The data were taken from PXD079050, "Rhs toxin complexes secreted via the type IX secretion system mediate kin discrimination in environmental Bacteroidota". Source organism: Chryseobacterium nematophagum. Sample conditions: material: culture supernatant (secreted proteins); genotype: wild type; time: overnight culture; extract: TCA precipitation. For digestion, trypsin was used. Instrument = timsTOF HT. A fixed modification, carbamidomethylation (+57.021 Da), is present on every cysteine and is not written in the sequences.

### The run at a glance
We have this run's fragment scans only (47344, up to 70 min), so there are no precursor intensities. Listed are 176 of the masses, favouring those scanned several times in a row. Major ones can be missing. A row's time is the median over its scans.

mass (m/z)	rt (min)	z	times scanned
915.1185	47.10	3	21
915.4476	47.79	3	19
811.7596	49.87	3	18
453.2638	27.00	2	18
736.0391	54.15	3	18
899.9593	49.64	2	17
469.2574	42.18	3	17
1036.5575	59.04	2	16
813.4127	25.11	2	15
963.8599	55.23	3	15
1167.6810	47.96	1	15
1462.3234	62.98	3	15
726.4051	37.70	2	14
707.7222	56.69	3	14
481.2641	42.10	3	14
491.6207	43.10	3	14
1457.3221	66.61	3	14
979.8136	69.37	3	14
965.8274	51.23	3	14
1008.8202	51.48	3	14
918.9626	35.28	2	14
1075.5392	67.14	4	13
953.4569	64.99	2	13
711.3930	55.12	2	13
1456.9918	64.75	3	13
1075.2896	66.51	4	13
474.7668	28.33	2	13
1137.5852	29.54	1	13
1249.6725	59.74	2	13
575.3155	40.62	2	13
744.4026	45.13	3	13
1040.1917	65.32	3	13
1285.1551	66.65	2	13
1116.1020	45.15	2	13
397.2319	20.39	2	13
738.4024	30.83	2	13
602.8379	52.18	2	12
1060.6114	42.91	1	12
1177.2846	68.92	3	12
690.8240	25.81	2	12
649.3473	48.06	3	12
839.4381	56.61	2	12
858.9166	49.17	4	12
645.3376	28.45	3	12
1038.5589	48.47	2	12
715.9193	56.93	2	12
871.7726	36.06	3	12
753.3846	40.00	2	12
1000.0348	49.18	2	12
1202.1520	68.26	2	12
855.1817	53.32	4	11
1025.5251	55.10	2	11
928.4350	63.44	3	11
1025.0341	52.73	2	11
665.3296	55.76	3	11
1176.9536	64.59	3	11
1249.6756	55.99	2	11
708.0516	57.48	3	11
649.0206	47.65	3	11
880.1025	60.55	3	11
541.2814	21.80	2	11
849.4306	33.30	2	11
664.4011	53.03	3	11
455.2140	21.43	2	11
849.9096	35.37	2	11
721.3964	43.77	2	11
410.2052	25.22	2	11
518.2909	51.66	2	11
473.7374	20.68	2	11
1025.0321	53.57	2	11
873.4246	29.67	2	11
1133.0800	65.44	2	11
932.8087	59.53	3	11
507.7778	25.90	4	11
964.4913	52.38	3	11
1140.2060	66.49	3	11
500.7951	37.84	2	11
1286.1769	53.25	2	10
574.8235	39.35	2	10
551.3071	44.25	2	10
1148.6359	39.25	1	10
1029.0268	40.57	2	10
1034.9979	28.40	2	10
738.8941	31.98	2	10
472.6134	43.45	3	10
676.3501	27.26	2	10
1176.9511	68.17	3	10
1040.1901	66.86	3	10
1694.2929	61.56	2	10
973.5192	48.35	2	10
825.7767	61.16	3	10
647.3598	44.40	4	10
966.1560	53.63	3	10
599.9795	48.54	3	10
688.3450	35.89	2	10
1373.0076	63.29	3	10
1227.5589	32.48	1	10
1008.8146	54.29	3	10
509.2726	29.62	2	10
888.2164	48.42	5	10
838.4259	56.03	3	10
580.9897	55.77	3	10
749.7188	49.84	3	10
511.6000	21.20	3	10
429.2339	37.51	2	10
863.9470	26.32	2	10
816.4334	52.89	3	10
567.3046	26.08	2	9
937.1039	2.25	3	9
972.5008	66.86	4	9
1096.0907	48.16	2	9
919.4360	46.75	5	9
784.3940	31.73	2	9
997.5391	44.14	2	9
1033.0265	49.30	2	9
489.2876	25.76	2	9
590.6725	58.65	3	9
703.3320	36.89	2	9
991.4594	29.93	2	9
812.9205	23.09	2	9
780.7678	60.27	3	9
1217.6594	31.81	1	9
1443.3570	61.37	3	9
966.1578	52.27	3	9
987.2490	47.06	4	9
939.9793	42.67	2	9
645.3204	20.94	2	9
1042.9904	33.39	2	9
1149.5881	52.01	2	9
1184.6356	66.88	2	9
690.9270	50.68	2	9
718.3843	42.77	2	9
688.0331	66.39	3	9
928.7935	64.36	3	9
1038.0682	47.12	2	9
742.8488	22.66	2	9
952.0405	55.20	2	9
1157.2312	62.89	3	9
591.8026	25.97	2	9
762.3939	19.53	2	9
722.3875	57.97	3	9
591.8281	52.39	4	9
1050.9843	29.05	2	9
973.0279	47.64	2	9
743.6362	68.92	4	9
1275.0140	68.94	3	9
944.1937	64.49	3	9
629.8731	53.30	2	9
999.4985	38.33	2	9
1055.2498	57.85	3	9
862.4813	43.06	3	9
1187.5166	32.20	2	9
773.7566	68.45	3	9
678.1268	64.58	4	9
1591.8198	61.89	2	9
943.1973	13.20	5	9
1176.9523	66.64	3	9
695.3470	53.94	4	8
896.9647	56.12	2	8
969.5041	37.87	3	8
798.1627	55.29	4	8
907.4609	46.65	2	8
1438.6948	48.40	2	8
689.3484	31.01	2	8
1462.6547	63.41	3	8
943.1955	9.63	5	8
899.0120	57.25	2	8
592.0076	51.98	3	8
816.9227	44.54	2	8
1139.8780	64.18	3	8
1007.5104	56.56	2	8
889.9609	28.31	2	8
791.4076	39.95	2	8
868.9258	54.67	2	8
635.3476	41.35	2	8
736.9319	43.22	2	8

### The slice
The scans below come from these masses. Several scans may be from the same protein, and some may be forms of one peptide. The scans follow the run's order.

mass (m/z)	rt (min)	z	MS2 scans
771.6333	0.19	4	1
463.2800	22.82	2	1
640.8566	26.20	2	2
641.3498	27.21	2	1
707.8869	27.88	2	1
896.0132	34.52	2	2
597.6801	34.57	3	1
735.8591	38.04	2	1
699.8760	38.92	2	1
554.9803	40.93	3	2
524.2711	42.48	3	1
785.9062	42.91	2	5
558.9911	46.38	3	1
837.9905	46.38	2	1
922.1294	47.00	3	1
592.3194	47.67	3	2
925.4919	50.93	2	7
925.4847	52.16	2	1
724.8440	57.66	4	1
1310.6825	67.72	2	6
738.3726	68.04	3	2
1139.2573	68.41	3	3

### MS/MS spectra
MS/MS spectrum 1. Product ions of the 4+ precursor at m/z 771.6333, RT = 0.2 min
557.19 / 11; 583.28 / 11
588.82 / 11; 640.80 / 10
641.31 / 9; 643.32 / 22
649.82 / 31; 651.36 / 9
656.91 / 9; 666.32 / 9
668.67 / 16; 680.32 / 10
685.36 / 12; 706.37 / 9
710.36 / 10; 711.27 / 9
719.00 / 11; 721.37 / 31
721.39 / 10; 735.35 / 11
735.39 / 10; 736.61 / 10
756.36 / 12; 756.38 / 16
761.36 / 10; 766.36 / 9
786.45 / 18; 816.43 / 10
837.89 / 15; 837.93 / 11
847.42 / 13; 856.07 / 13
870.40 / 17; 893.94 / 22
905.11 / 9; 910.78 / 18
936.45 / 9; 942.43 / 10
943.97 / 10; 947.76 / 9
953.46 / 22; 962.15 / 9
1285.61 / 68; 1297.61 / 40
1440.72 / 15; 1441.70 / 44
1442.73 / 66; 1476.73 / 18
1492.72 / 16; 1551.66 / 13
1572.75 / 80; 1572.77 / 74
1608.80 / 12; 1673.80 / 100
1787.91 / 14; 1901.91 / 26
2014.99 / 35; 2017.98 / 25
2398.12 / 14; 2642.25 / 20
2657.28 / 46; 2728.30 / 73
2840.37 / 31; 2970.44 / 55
Call: LNQAGGDHYIIDLTMGVSSSAHIEYHVR
Confidence in the match: 90%
Fragment assignments: y15 (1673.80); y14 (1572.77); y25 (2728.30); y11 (1285.61); y27 (2970.44); y24 (2657.28); y13 (1441.70); b12 (1297.61); y18 (2014.99); y13(2+) (721.37); y17 (1901.91); y11(2+) (643.32); y16(2+) (893.94); y27-18(2+) (1476.73); b14(2+) (756.38); b11-17(2+) (583.28); b12-17(2+) (640.80); y6 (816.43)

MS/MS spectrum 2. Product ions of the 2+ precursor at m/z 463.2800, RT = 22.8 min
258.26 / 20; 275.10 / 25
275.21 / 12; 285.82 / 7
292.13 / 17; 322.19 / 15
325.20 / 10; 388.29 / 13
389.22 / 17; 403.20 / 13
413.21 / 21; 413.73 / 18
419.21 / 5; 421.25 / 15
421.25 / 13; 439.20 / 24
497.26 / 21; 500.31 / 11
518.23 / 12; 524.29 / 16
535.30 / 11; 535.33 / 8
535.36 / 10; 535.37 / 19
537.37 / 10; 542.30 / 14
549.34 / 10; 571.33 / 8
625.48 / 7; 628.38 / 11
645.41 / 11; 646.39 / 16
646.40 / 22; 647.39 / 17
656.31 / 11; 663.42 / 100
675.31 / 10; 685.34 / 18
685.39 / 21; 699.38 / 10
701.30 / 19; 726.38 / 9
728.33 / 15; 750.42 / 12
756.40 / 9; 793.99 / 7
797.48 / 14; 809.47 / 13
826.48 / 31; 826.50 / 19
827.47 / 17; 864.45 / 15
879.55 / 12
Call: VYQFIKK
Confidence in the match: 99%
Fragment assignments: y5 (663.42); y6 (826.48); internal QFI (389.22); y5-17 (646.39); y3 (388.29); y6-17 (809.47); y2 (275.21); y4 (535.36)

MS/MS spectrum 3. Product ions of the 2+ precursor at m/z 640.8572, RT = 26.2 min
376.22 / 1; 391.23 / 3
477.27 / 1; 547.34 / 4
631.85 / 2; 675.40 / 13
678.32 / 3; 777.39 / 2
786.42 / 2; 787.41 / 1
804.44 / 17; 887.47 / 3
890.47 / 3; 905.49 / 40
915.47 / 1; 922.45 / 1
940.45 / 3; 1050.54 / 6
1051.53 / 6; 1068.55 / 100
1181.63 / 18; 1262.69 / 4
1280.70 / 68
Call: VIYTEQRPFK
Confidence in the match: 99%
Fragment assignments: y8 (1068.55); precursor (1280.70); y7 (905.49); y9 (1181.63); y6 (804.44); y5 (675.40); y8-17 (1051.53); y8-18 (1050.54); y4 (547.34); b7 (890.47); y3 (391.23); precursor-18(2+) (631.85); y6-18 (786.42); b3 (376.22); b4 (477.27); y6-17 (787.41)

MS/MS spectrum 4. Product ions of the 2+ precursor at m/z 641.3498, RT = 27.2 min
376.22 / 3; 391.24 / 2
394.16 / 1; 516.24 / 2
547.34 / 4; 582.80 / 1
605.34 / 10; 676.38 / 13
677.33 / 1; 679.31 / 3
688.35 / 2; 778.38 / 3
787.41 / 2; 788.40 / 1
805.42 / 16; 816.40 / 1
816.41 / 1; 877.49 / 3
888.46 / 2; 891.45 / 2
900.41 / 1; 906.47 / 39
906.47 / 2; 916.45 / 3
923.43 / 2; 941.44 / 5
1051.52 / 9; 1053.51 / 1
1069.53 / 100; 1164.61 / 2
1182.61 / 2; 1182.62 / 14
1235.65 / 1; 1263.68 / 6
Compared with scan 3, the neutral mass is about 0.99 Da heavier. The peaks in common include scan 3's b3, y3 and y4. Moved by the same mass: that scan's b7 to 891.45, y5 to 676.38, y6 to 805.42, y7 to 906.47, y8 to 1069.53.
Call: VIYTEQ[Deamidated]RPFK
Confidence in the match: 99%
Fragment assignments: y8 (1069.53); y7 (906.47); y6 (805.42); y9 (1182.62); y5 (676.38); y8-18 (1051.52); y4 (547.34); b3 (376.22); y7-18 (888.46); y3 (391.24); internal TEQ[Deamidated]R (516.24); y6-18 (787.41); b7 (891.45); y9-18 (1164.61); y9-18(2+) (582.80); internal YTE (394.16); y6-17 (788.40)

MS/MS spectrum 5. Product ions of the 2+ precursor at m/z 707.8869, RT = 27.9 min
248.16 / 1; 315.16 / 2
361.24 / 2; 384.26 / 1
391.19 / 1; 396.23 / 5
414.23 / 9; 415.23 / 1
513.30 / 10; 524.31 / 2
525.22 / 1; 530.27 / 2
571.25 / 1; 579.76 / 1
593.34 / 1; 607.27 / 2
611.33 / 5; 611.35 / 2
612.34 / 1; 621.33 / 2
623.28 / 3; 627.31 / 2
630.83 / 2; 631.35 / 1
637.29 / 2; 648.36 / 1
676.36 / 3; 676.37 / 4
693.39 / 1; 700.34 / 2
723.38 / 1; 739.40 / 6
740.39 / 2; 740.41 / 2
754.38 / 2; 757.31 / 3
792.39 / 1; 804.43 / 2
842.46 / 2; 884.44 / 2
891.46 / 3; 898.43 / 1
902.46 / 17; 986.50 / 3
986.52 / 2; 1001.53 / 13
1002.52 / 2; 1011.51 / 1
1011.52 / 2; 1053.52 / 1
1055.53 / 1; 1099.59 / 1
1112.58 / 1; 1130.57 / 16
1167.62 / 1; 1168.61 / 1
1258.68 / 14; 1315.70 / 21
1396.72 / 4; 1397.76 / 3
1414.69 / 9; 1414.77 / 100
Call: VGKEVYQSYLTK
Confidence in the match: 99%
Fragment assignments: precursor (1414.77); y11 (1315.70); y7 (902.46); y9 (1130.57); y10 (1258.68); y8 (1001.53); b5 (513.30); b4 (414.23); y6 (739.40); b4-18 (396.23); y5 (611.33); b6 (676.37); b8 (891.46); y7-18 (884.44); y3 (361.24); b7 (804.43); y10-17(2+) (621.33); y4 (524.31); b10 isotope (1168.61); b10 (1167.62); y5-18 (593.34); y9-18 (1112.58); y2 (248.16)

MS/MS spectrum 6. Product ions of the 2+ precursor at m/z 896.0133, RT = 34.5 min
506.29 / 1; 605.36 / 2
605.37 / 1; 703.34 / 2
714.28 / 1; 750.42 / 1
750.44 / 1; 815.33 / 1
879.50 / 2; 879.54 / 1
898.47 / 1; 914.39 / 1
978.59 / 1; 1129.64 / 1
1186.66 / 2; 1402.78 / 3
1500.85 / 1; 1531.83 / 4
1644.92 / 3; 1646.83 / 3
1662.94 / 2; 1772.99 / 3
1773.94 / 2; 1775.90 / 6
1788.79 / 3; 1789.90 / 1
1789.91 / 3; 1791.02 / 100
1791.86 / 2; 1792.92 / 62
Call: KYITVGHLQAGSYLLK
Confidence in the match: 90%
Fragment assignments: precursor (1791.02); b14 (1531.83); b15 (1644.92); y11 (1186.66); y15 (1662.94); y8 (879.50); b5 (605.37); y14(2+) (750.44); y10 (1129.64); b4 (506.29)

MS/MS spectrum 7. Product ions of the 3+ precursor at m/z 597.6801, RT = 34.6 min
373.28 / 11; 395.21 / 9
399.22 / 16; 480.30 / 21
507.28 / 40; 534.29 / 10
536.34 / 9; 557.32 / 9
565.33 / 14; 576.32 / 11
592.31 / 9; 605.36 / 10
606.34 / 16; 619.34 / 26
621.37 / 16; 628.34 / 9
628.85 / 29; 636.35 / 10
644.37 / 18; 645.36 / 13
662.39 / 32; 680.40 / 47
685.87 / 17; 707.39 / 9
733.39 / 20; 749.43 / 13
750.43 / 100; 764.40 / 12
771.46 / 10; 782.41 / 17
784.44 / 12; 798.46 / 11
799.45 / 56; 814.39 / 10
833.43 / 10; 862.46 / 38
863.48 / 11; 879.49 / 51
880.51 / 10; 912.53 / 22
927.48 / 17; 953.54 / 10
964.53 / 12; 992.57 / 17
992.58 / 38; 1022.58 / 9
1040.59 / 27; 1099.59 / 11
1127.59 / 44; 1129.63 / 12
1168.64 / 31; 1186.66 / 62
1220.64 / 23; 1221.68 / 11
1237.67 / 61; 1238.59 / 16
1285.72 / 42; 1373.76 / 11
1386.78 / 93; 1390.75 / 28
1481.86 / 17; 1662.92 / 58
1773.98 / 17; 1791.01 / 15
Same neutral mass as scan 6, in a different charge state and at about the same time. Shared peaks include that scan's b5, y8, y10, y11, y14(2+) and y15.
Call: KYITVGHLQAGSYLLK
Confidence in the match: 99%
Fragment assignments: y14(2+) (750.43); y13 (1386.78); y11 (1186.66); b12-18 (1237.67); y15 (1662.92); b7 (799.45); y8 (879.49); y6 (680.40); y12 (1285.72); y8-17 (862.46); y9 (992.58); b6 (662.39); b11 (1168.64); b9 (1040.59); b12-18(2+) (619.34); b8 (912.53); b6-18 (644.37); y14-18 (1481.86); b7-17 (782.41); precursor (1791.01); y10(2+) (565.33); b6-17 (645.36); y10 (1129.63); b11-17(2+) (576.32); y3 (373.28); b5 (605.36); b12(2+) (628.34); internal TVGH (395.21); b9-18 (1022.58); y4 (536.34)

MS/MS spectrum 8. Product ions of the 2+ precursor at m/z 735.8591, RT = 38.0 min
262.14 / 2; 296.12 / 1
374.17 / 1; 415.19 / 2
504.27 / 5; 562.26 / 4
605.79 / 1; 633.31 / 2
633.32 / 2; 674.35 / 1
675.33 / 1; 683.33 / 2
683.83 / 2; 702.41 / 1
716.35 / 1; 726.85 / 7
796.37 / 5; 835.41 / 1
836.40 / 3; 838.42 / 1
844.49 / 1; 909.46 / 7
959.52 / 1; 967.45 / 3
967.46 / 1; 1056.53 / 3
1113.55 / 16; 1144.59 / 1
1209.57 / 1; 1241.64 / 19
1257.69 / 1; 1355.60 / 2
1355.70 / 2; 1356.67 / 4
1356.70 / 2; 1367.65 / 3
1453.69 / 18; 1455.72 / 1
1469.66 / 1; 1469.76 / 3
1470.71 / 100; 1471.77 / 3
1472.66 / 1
Call: NDKGFLYELEDK
Confidence in the match: 99%
Fragment assignments: precursor (1470.71); y10 (1241.64); y9 (1113.55); y7 (909.46); precursor-18(2+) (726.85); y6 (796.37); y4 (504.27); y11 (1356.67); b5 (562.26); y8 (1056.53); b8 (967.45); y2 (262.14); y5 (633.31); b4 (415.19); b7 (838.42); b10 (1209.57)

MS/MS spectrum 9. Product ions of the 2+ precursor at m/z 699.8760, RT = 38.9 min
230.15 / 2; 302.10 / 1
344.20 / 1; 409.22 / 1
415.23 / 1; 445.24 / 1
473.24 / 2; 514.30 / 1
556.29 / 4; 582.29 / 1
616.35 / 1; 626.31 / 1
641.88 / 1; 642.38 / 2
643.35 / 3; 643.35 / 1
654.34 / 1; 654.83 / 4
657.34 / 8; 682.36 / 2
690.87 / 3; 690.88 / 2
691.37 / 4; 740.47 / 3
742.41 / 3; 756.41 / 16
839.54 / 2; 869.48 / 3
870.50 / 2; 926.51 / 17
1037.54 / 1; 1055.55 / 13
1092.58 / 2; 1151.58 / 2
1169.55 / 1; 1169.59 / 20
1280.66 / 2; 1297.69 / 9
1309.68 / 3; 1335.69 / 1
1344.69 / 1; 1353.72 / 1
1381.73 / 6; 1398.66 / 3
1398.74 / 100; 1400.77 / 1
Call: TKNEGIVTFFSR
Confidence in the match: 99%
Fragment assignments: precursor (1398.74); y10 (1169.59); y8 (926.51); y6 (756.41); y9 (1055.55); y11 (1297.69); y5 (657.34); precursor-17(2+) (691.37); y4 (556.29); precursor-18(2+) (690.87); b7 (742.41); b6 (643.35); y7 (869.48); y10-18 (1151.58); b4 (473.24); y11-17 (1280.66); b2 (230.15); y9-18 (1037.54); b3 (344.20); y3 (409.22); a4 (445.24); b6-17 (626.31)

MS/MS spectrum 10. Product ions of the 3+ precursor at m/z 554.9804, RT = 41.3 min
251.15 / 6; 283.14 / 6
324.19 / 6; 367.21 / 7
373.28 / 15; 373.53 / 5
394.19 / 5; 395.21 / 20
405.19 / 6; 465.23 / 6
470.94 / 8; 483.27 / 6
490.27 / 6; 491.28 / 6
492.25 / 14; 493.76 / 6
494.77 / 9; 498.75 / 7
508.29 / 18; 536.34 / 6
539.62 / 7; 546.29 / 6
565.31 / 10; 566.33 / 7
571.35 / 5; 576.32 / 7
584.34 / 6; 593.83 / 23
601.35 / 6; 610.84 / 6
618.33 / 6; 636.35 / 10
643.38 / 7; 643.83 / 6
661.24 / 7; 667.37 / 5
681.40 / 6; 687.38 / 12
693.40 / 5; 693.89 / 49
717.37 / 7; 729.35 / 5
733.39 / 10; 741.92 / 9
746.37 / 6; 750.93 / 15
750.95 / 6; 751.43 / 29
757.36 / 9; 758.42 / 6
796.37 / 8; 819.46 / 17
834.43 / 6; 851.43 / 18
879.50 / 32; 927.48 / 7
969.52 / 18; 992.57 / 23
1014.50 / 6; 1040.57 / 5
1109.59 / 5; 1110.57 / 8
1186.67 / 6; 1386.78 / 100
Compared with scan 7, this peptide measures about 128.10 Da lighter. Recurring here: scan 7's y3, y4, y8, y9, y10(2+), y11 and y13. Moved by the same mass: scan 7's b11 to 1040.57 (b10 here).
Call: YITVGHLQAGSYLLK
Confidence in the match: 99%
Fragment assignments: y13 (1386.78); y13(2+) (693.89); y8 (879.50); y7 (751.43); y9 (992.57); y11(2+) (593.83); internal TVGH (395.21); y3 (373.28); y10(2+) (565.31); y14-17(2+) (741.92); b11-17 (1110.57); y7-18(2+) (367.21); y12(2+) (643.38); y11 (1186.67); y4 (536.34); b9-18(2+) (483.27); b11-18 (1109.59); b10 (1040.57)

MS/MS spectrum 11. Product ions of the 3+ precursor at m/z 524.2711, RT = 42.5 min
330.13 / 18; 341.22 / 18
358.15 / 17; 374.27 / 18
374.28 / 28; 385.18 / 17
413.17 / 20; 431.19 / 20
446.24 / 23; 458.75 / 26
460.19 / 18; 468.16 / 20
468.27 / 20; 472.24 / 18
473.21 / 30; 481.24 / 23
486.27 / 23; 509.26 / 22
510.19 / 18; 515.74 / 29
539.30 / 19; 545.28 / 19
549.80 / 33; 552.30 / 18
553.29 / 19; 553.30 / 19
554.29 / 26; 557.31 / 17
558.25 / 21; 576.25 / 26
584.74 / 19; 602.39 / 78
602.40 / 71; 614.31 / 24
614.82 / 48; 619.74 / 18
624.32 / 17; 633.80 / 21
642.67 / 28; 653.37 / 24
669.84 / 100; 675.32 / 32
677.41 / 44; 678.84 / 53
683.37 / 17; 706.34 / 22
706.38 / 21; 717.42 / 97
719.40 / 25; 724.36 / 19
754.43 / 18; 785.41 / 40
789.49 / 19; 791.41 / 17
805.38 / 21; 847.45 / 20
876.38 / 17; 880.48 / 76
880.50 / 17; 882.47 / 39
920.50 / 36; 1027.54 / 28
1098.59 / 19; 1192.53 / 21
Call: TIEEAFYDLDKVK
Confidence in the match: 99%
Fragment assignments: y11-18(2+) (669.84); y6 (717.42); y5 (602.39); y7 (880.48); y11(2+) (678.84); y9(2+) (549.80); y3 (374.28); y8 (1027.54); y10(2+) (614.31); y9 (1098.59); internal DLDK (472.24); internal EEA (330.13)

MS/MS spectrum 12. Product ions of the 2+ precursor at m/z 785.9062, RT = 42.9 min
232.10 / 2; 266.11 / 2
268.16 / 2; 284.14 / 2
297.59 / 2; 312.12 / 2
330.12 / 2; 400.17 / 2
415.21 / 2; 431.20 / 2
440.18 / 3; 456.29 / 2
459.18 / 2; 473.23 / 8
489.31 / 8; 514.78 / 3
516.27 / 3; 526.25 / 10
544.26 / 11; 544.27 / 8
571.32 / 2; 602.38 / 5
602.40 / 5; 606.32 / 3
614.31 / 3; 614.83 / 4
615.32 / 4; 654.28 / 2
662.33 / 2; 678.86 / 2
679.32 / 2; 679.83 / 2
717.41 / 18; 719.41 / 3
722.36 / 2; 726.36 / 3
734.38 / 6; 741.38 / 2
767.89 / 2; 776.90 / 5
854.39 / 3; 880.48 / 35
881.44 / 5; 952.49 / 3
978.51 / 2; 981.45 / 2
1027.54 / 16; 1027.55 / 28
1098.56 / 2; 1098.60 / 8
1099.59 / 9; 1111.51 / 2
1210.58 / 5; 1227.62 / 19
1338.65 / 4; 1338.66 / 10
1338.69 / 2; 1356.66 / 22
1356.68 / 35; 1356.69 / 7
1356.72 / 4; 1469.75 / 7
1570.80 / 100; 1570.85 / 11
The same neutral mass as scan 11, at another charge and at about the same time. Recurring here: that scan's y5, y6, y7, y8 and y10(2+).
Call: TIEEAFYDLDKVK
Confidence in the match: 99%
Fragment assignments: precursor (1570.80); y7 (880.48); y11 (1356.66); y10 (1227.62); y6 (717.41); y8 (1027.54); b5 (544.26); y11-18 (1338.66); b5-18 (526.25); y4 (489.31); b4 (473.23); y12 (1469.75); precursor-18(2+) (776.90); y5 (602.38); y10(2+) (614.31); b7 (854.39); a5 (516.27)

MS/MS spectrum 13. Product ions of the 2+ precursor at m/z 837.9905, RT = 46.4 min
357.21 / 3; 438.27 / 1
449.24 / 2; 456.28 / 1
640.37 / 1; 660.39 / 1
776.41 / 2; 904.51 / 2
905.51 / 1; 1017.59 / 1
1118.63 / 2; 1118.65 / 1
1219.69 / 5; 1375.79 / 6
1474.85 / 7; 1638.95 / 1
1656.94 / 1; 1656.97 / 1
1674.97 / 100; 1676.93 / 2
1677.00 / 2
Call: SIVGVTTLKDIVSSAGK
Confidence in the match: 99%
Fragment assignments: precursor (1674.97); y15 (1474.85); y14 (1375.79); y12 (1219.69); b4 (357.21); y5 (449.24); y9 (904.51); y8 (776.41); b5-18 (438.27); b5 (456.28); y9 isotope (905.51); b7-18 (640.37); y10 (1017.59); y11 (1118.65)

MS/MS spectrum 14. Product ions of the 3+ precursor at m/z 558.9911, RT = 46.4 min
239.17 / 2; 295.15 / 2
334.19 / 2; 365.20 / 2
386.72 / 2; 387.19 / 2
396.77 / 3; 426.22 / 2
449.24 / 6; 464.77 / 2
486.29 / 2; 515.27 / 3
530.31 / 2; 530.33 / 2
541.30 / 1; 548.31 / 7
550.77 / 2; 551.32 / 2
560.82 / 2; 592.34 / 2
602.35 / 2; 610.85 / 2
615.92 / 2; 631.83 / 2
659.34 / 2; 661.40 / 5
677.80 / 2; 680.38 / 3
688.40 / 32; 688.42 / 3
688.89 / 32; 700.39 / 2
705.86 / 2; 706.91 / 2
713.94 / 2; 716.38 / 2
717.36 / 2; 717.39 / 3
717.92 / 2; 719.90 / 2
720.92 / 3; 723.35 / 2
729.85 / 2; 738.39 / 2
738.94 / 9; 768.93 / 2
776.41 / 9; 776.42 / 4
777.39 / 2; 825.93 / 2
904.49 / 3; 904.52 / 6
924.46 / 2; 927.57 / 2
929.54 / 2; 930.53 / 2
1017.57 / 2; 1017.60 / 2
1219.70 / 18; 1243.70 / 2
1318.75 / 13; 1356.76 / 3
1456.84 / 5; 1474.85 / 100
The same neutral mass as scan 13, at another charge and at about the same time. The peaks in common include scan 13's y5, y8, y9, y10, y12 and y15.
Call: SIVGVTTLKDIVSSAGK
Confidence in the match: 99%
Fragment assignments: y15 (1474.85); y14(2+) (688.40); y12 (1219.70); y13 (1318.75); y8 (776.41); y6 (548.31); y5 (449.24); y9 (904.52); y7 (661.40); y15-18 (1456.84); y10 (1017.60); y11-17(2+) (551.32)

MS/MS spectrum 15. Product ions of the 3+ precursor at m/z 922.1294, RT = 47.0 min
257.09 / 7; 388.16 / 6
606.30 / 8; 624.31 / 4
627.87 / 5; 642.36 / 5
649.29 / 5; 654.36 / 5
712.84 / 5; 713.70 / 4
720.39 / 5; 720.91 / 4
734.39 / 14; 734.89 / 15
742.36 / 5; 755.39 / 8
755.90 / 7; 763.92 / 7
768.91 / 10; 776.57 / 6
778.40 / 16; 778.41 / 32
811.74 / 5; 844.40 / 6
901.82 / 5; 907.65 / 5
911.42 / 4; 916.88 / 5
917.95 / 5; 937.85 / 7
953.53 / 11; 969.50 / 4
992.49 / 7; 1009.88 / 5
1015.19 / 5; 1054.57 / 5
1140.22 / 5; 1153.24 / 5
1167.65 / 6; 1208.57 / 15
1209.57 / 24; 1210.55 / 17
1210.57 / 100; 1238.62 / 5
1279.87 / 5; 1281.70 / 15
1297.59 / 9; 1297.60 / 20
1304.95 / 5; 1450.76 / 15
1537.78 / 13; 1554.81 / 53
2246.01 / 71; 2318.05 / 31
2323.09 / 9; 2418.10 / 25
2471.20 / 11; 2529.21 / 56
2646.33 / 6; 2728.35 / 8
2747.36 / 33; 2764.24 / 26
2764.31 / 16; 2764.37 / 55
Call: VTQIGAHFVTLNWSPSSNEDITGYK
Confidence in the match: 90%
Fragment assignments: y11 (1210.57); precursor (2764.37); b14 (1554.81); y22-18(2+) (1209.57); b12 (1281.70); b13-17 (1450.76); b13(2+) isotope (734.89); b13(2+) (734.39); b14-17 (1537.78); b9 (953.53); b14-18(2+) (768.91); y12 (1297.59); y21 (2323.09); internal NWS (388.16); b11 (1167.65); y12(2+) (649.29); b10 (1054.57)

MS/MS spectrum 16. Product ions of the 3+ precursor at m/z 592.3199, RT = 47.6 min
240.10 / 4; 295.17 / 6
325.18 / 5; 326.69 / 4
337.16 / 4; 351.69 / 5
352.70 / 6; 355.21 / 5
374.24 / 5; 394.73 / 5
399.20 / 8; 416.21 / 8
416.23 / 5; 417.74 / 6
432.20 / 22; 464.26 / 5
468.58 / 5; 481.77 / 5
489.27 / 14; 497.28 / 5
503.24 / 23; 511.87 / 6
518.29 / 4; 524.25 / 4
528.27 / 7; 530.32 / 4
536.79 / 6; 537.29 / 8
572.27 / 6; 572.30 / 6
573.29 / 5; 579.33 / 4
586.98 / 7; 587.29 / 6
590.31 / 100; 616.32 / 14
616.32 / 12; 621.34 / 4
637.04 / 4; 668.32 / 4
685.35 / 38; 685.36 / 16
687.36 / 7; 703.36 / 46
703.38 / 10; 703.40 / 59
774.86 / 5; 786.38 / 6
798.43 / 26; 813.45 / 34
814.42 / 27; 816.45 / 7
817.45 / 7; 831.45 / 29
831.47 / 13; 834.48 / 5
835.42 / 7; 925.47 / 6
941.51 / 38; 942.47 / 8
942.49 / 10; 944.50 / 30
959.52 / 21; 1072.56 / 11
Call: AALFAIDEIQEEKGIK
Confidence in the match: 60%
Competing matches: something unlisted - 40%
Fragment assignments: y6 (703.40); b9 (944.50); y7 (831.45); y7-17 (814.42); b10 (1072.56); y9(2+) (537.29); y7(2+) (416.23); y8-17(2+) (464.26)

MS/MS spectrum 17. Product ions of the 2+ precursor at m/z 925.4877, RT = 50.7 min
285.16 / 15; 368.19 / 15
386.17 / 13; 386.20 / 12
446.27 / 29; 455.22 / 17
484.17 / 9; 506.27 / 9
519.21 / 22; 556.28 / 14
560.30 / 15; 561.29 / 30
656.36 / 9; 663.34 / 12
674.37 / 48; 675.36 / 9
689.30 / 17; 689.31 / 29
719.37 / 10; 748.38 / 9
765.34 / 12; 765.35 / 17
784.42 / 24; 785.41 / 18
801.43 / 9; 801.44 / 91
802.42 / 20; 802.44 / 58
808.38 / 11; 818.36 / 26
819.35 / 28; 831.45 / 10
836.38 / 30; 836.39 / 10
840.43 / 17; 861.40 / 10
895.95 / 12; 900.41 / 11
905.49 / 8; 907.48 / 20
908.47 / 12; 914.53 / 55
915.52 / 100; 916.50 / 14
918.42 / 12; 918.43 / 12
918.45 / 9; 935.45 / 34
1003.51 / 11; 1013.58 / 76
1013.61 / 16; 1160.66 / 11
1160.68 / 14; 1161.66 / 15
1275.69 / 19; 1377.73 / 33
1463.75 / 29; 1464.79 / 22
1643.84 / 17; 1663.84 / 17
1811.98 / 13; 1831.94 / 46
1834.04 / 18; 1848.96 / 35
Call: AVNTSTDFVIQLDNAIK picked at isotope +1
Confidence in the match: 90%
Fragment assignments: y7 (801.44); y7 isotope (802.44); y8 (914.53); precursor (1848.96); b9 (935.45); b8 (836.38); b7 (689.31); y13 (1463.75); b8-17 (819.35); b8-18 (818.36); y7-17 (784.42); y11 (1275.69); b5-18 (455.22); y9 (1013.61); b3 (285.16); y5 (560.30); b4-18 (368.19); y10 (1160.68); b6-18 (556.28); b9-17 (918.42); b4 (386.20); a8 (808.38); y6-17 (656.36)

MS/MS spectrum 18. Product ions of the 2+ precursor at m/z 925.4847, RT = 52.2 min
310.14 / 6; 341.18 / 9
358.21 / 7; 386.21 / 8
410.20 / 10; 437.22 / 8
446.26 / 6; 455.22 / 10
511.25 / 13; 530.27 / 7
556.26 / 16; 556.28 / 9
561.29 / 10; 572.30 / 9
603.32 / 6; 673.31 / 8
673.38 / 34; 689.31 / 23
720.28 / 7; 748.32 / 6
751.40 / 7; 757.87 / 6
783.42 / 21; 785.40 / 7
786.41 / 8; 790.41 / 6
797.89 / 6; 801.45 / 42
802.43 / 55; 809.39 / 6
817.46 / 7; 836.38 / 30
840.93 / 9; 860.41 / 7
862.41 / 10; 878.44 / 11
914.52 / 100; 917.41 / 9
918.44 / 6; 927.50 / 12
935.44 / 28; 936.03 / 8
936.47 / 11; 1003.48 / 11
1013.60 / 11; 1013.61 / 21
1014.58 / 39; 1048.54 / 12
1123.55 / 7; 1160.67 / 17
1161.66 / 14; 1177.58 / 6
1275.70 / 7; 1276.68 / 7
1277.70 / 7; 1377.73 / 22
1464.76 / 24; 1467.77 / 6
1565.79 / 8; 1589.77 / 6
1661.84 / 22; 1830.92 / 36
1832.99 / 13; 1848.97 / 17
Call: AVNTSTDFVIQLDNAIK picked at isotope +1
Confidence in the match: 90%
Fragment assignments: y8 (914.52); y7 (801.45); y6 (673.38); b8 (836.38); b9 (935.44); b7 (689.31); y15-17 (1661.84); y7-18 (783.42); y10 (1160.67); precursor (1848.97); b10 (1048.54); y9 (1013.60); b5-18 (455.22); b6-18 (556.28); y11 (1275.70); b15 (1589.77)

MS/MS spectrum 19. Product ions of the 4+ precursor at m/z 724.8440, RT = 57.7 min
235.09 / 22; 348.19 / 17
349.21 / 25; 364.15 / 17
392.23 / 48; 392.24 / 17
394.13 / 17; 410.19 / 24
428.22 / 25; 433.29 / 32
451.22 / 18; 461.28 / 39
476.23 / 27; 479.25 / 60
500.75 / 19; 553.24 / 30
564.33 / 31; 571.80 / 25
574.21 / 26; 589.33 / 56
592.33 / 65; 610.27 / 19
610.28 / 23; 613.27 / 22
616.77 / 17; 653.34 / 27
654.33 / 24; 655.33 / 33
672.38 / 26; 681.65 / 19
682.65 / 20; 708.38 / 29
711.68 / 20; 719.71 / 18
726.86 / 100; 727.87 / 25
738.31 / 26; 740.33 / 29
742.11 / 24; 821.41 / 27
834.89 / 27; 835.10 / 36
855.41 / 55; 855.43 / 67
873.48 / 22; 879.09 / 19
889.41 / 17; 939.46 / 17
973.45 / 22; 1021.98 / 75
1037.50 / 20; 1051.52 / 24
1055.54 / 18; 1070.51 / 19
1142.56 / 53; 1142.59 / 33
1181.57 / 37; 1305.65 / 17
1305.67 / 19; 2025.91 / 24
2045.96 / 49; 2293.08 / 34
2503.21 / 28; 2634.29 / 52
Call: MMMPIHIPNYTDFYSSIEHATNVGK
Confidence in the match: 99%
Fragment assignments: y13(2+) (726.86); y18(2+) (1021.98); y8 (855.43); internal MPIH (479.25); y6 (589.33); y23 (2634.29); internal PIHI (461.28); y20 (2293.08); y11 (1142.59); y7-18 (708.38); y22 (2503.21); b8(2+) (476.23); y12(2+) (653.34); y15(2+) (834.89); internal PIHIPN (672.38); internal PNYTDF (738.31); y11(2+) (571.80); y8(2+) (428.22); y18-17 (2025.91); y17(2+) (973.45); a2 (235.09); y18(3+) (681.65); internal YSSI (451.22); y10 (1055.54); y12 (1305.65); b3 (394.13)

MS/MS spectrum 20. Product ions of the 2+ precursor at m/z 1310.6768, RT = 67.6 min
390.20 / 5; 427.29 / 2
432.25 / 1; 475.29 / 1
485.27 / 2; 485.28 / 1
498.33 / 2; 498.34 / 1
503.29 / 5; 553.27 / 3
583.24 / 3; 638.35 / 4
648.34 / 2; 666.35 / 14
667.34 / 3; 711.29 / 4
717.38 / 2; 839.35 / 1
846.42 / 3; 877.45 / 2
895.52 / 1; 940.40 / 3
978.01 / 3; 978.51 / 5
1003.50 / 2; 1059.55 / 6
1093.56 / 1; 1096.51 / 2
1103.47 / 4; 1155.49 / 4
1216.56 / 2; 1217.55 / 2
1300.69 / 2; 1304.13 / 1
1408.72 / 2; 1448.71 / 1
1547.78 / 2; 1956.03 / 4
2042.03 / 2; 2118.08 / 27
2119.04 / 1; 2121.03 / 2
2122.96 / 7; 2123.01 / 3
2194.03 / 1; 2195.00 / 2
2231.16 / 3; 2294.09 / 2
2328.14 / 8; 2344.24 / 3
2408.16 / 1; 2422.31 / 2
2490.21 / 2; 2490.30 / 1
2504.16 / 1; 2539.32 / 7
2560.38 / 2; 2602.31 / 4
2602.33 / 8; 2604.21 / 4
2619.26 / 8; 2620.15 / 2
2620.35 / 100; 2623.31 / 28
Call: EFIIYPNPVVENLFVEGEVGEVK
Confidence in the match: 90%
Fragment assignments: precursor (2620.35); y19 (2118.08); b5 (666.35); y19(2+) (1059.55); b3 (390.20); b4 (503.29); y18(2+) isotope (978.51); a5 (638.35); y20 (2231.16); y18(2+) (978.01); y8 (846.42); y21 (2344.24); b7 (877.45); y7 (717.38); y14 (1547.78); b4-18 (485.27); b5-18 (648.34); y4 (432.25); y13 (1448.71); a4 (475.29)

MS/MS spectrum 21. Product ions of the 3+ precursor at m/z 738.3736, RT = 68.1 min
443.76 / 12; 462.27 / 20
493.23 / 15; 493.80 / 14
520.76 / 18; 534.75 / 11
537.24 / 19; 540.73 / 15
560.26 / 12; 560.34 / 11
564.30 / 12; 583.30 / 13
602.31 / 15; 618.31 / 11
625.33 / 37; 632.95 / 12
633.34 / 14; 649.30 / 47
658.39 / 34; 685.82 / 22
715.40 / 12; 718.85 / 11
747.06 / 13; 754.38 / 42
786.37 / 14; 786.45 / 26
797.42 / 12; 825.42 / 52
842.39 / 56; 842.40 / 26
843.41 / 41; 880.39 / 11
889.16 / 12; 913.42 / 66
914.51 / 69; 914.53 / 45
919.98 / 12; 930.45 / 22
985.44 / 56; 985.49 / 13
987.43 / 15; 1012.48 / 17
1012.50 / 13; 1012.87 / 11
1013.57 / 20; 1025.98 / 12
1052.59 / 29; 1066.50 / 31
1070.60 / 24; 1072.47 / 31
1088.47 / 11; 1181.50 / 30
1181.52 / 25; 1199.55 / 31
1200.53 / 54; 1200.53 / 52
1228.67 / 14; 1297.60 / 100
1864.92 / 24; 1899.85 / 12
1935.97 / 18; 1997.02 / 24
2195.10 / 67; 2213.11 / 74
Call: MKVTVVGAGAVGASCAEYIAMK
Confidence in the match: 99%
Fragment assignments: precursor (2213.11); b10 (914.51); y8 (985.44); y11 (1200.53); y7 (825.42); y6 (754.38); y5 (625.33); b6 (658.39); y9 (1072.47); b12-18 (1052.59); b8 (786.45); b12 (1070.60); b19 (1864.92); y13(2+) (685.82); y4 (462.27); b11 (1013.57); b20 (1935.97); y8(2+) (493.23); b17-17(2+) (786.37); b14 (1228.67); b7 (715.40)

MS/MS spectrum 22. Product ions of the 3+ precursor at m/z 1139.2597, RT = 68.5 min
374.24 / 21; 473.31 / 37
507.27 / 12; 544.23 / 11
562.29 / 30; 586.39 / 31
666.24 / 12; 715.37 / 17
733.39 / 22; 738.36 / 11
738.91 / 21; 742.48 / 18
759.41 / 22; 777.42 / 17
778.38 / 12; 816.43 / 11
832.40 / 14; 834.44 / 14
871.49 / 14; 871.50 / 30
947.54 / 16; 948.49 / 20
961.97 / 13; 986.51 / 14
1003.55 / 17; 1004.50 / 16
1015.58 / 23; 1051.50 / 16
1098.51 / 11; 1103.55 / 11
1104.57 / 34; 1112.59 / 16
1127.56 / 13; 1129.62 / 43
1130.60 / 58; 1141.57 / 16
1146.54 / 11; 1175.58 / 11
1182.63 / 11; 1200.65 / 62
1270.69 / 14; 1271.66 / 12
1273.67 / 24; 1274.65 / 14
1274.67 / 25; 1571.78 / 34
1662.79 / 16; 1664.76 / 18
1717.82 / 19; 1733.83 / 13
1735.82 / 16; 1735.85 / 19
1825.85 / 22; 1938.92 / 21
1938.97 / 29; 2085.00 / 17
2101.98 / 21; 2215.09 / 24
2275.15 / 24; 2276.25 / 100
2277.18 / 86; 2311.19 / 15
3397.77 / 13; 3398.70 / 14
Call: no confident match
Part of the spectrum fits: VFSQTGLTNGVAVNNCYLYLANGTDGVIVLNK (3+), giving y3 (374.24); y4 (473.31); y5 (586.39); b7 (733.39); y7 (742.48); b8 (834.44); y10 (1015.58); b11 (1104.57); y11 (1129.62); b13 (1274.67); b16 (1662.79); b17 (1825.85); b20 (2215.09); y21 (2311.19)

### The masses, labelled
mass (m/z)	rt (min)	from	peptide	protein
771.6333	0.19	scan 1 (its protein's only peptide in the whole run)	LNQAGGDHYIIDLTMGVSSSAHIEYHVR	dnaB (rests on one peptide)
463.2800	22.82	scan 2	VYQFIKK	T9SS C-terminal target domain-containing protein (A0A3M7L9R1)
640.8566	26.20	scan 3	VIYTEQRPFK	T9SS C-terminal target domain-containing protein (A0A3M7L9R1)
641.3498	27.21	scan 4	VIYTEQ[Deamidated]RPFK	T9SS C-terminal target domain-containing protein (A0A3M7L9R1)
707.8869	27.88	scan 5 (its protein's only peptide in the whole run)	VGKEVYQSYLTK	Sulfurtransferase (A0A3M7LFI0) (rests on one peptide)
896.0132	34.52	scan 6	KYITVGHLQAGSYLLK	T9SS C-terminal target domain-containing protein (A0A3M7L9R1)
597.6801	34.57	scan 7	KYITVGHLQAGSYLLK	T9SS C-terminal target domain-containing protein (A0A3M7L9R1)
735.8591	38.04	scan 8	NDKGFLYELEDK	hisI
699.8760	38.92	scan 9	TKNEGIVTFFSR	hisI
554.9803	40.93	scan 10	YITVGHLQAGSYLLK	T9SS C-terminal target domain-containing protein (A0A3M7L9R1)
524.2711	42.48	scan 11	TIEEAFYDLDKVK	fahA
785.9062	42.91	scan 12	TIEEAFYDLDKVK	fahA
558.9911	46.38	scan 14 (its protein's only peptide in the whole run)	SIVGVTTLKDIVSSAGK	RHS repeat-associated core domain-containing protein (A0A3M7LGW4) (rests on one peptide)
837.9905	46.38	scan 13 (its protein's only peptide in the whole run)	SIVGVTTLKDIVSSAGK	RHS repeat-associated core domain-containing protein (A0A3M7LGW4) (rests on one peptide)
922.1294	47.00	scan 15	VTQIGAHFVTLNWSPSSNEDITGYK	T9SS C-terminal target domain-containing protein (A0A3M7L9R1)
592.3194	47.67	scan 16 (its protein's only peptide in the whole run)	AALFAIDEIQEEKGIK (uncertain)	Methionine synthase (A0A3M7LGD3), if the peptide is right (rests on one peptide)
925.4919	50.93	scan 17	AVNTSTDFVIQLDNAIK picked at isotope +1	T9SS C-terminal target domain-containing protein (A0A3M7LCL1)
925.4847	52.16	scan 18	AVNTSTDFVIQLDNAIK picked at isotope +1	T9SS C-terminal target domain-containing protein (A0A3M7LCL1)
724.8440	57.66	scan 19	MMMPIHIPNYTDFYSSIEHATNVGK	fahA
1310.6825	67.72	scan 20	EFIIYPNPVVENLFVEGEVGEVK	T9SS C-terminal target domain-containing protein (A0A3M7L9R1)
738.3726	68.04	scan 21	MKVTVVGAGAVGASCAEYIAMK	Malate dehydrogenase (A0A3M7LBH1)
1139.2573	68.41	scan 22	unknown	-

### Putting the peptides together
- Scans 2, 3, 4, 6, 7, 10, 15 and 20: 6 peptides of T9SS C-terminal target domain-containing protein (D1632_14110, A0A3M7L9R1). These scans cover residues 302-326, 553-575, 586-595, 598-613 and 618-624 of its 624 residues.
- Scans 8 and 9: 2 peptides of Histidine biosynthesis bifunctional protein HisIE (hisI, A0A3M7LBF5). These scans cover residues 38-49 and 102-113 of its 195 residues.
- Scans 11, 12 and 19: 2 peptides of fumarylacetoacetase (fahA, A0A3M7LA29). These scans cover residues 102-139 of its 415 residues.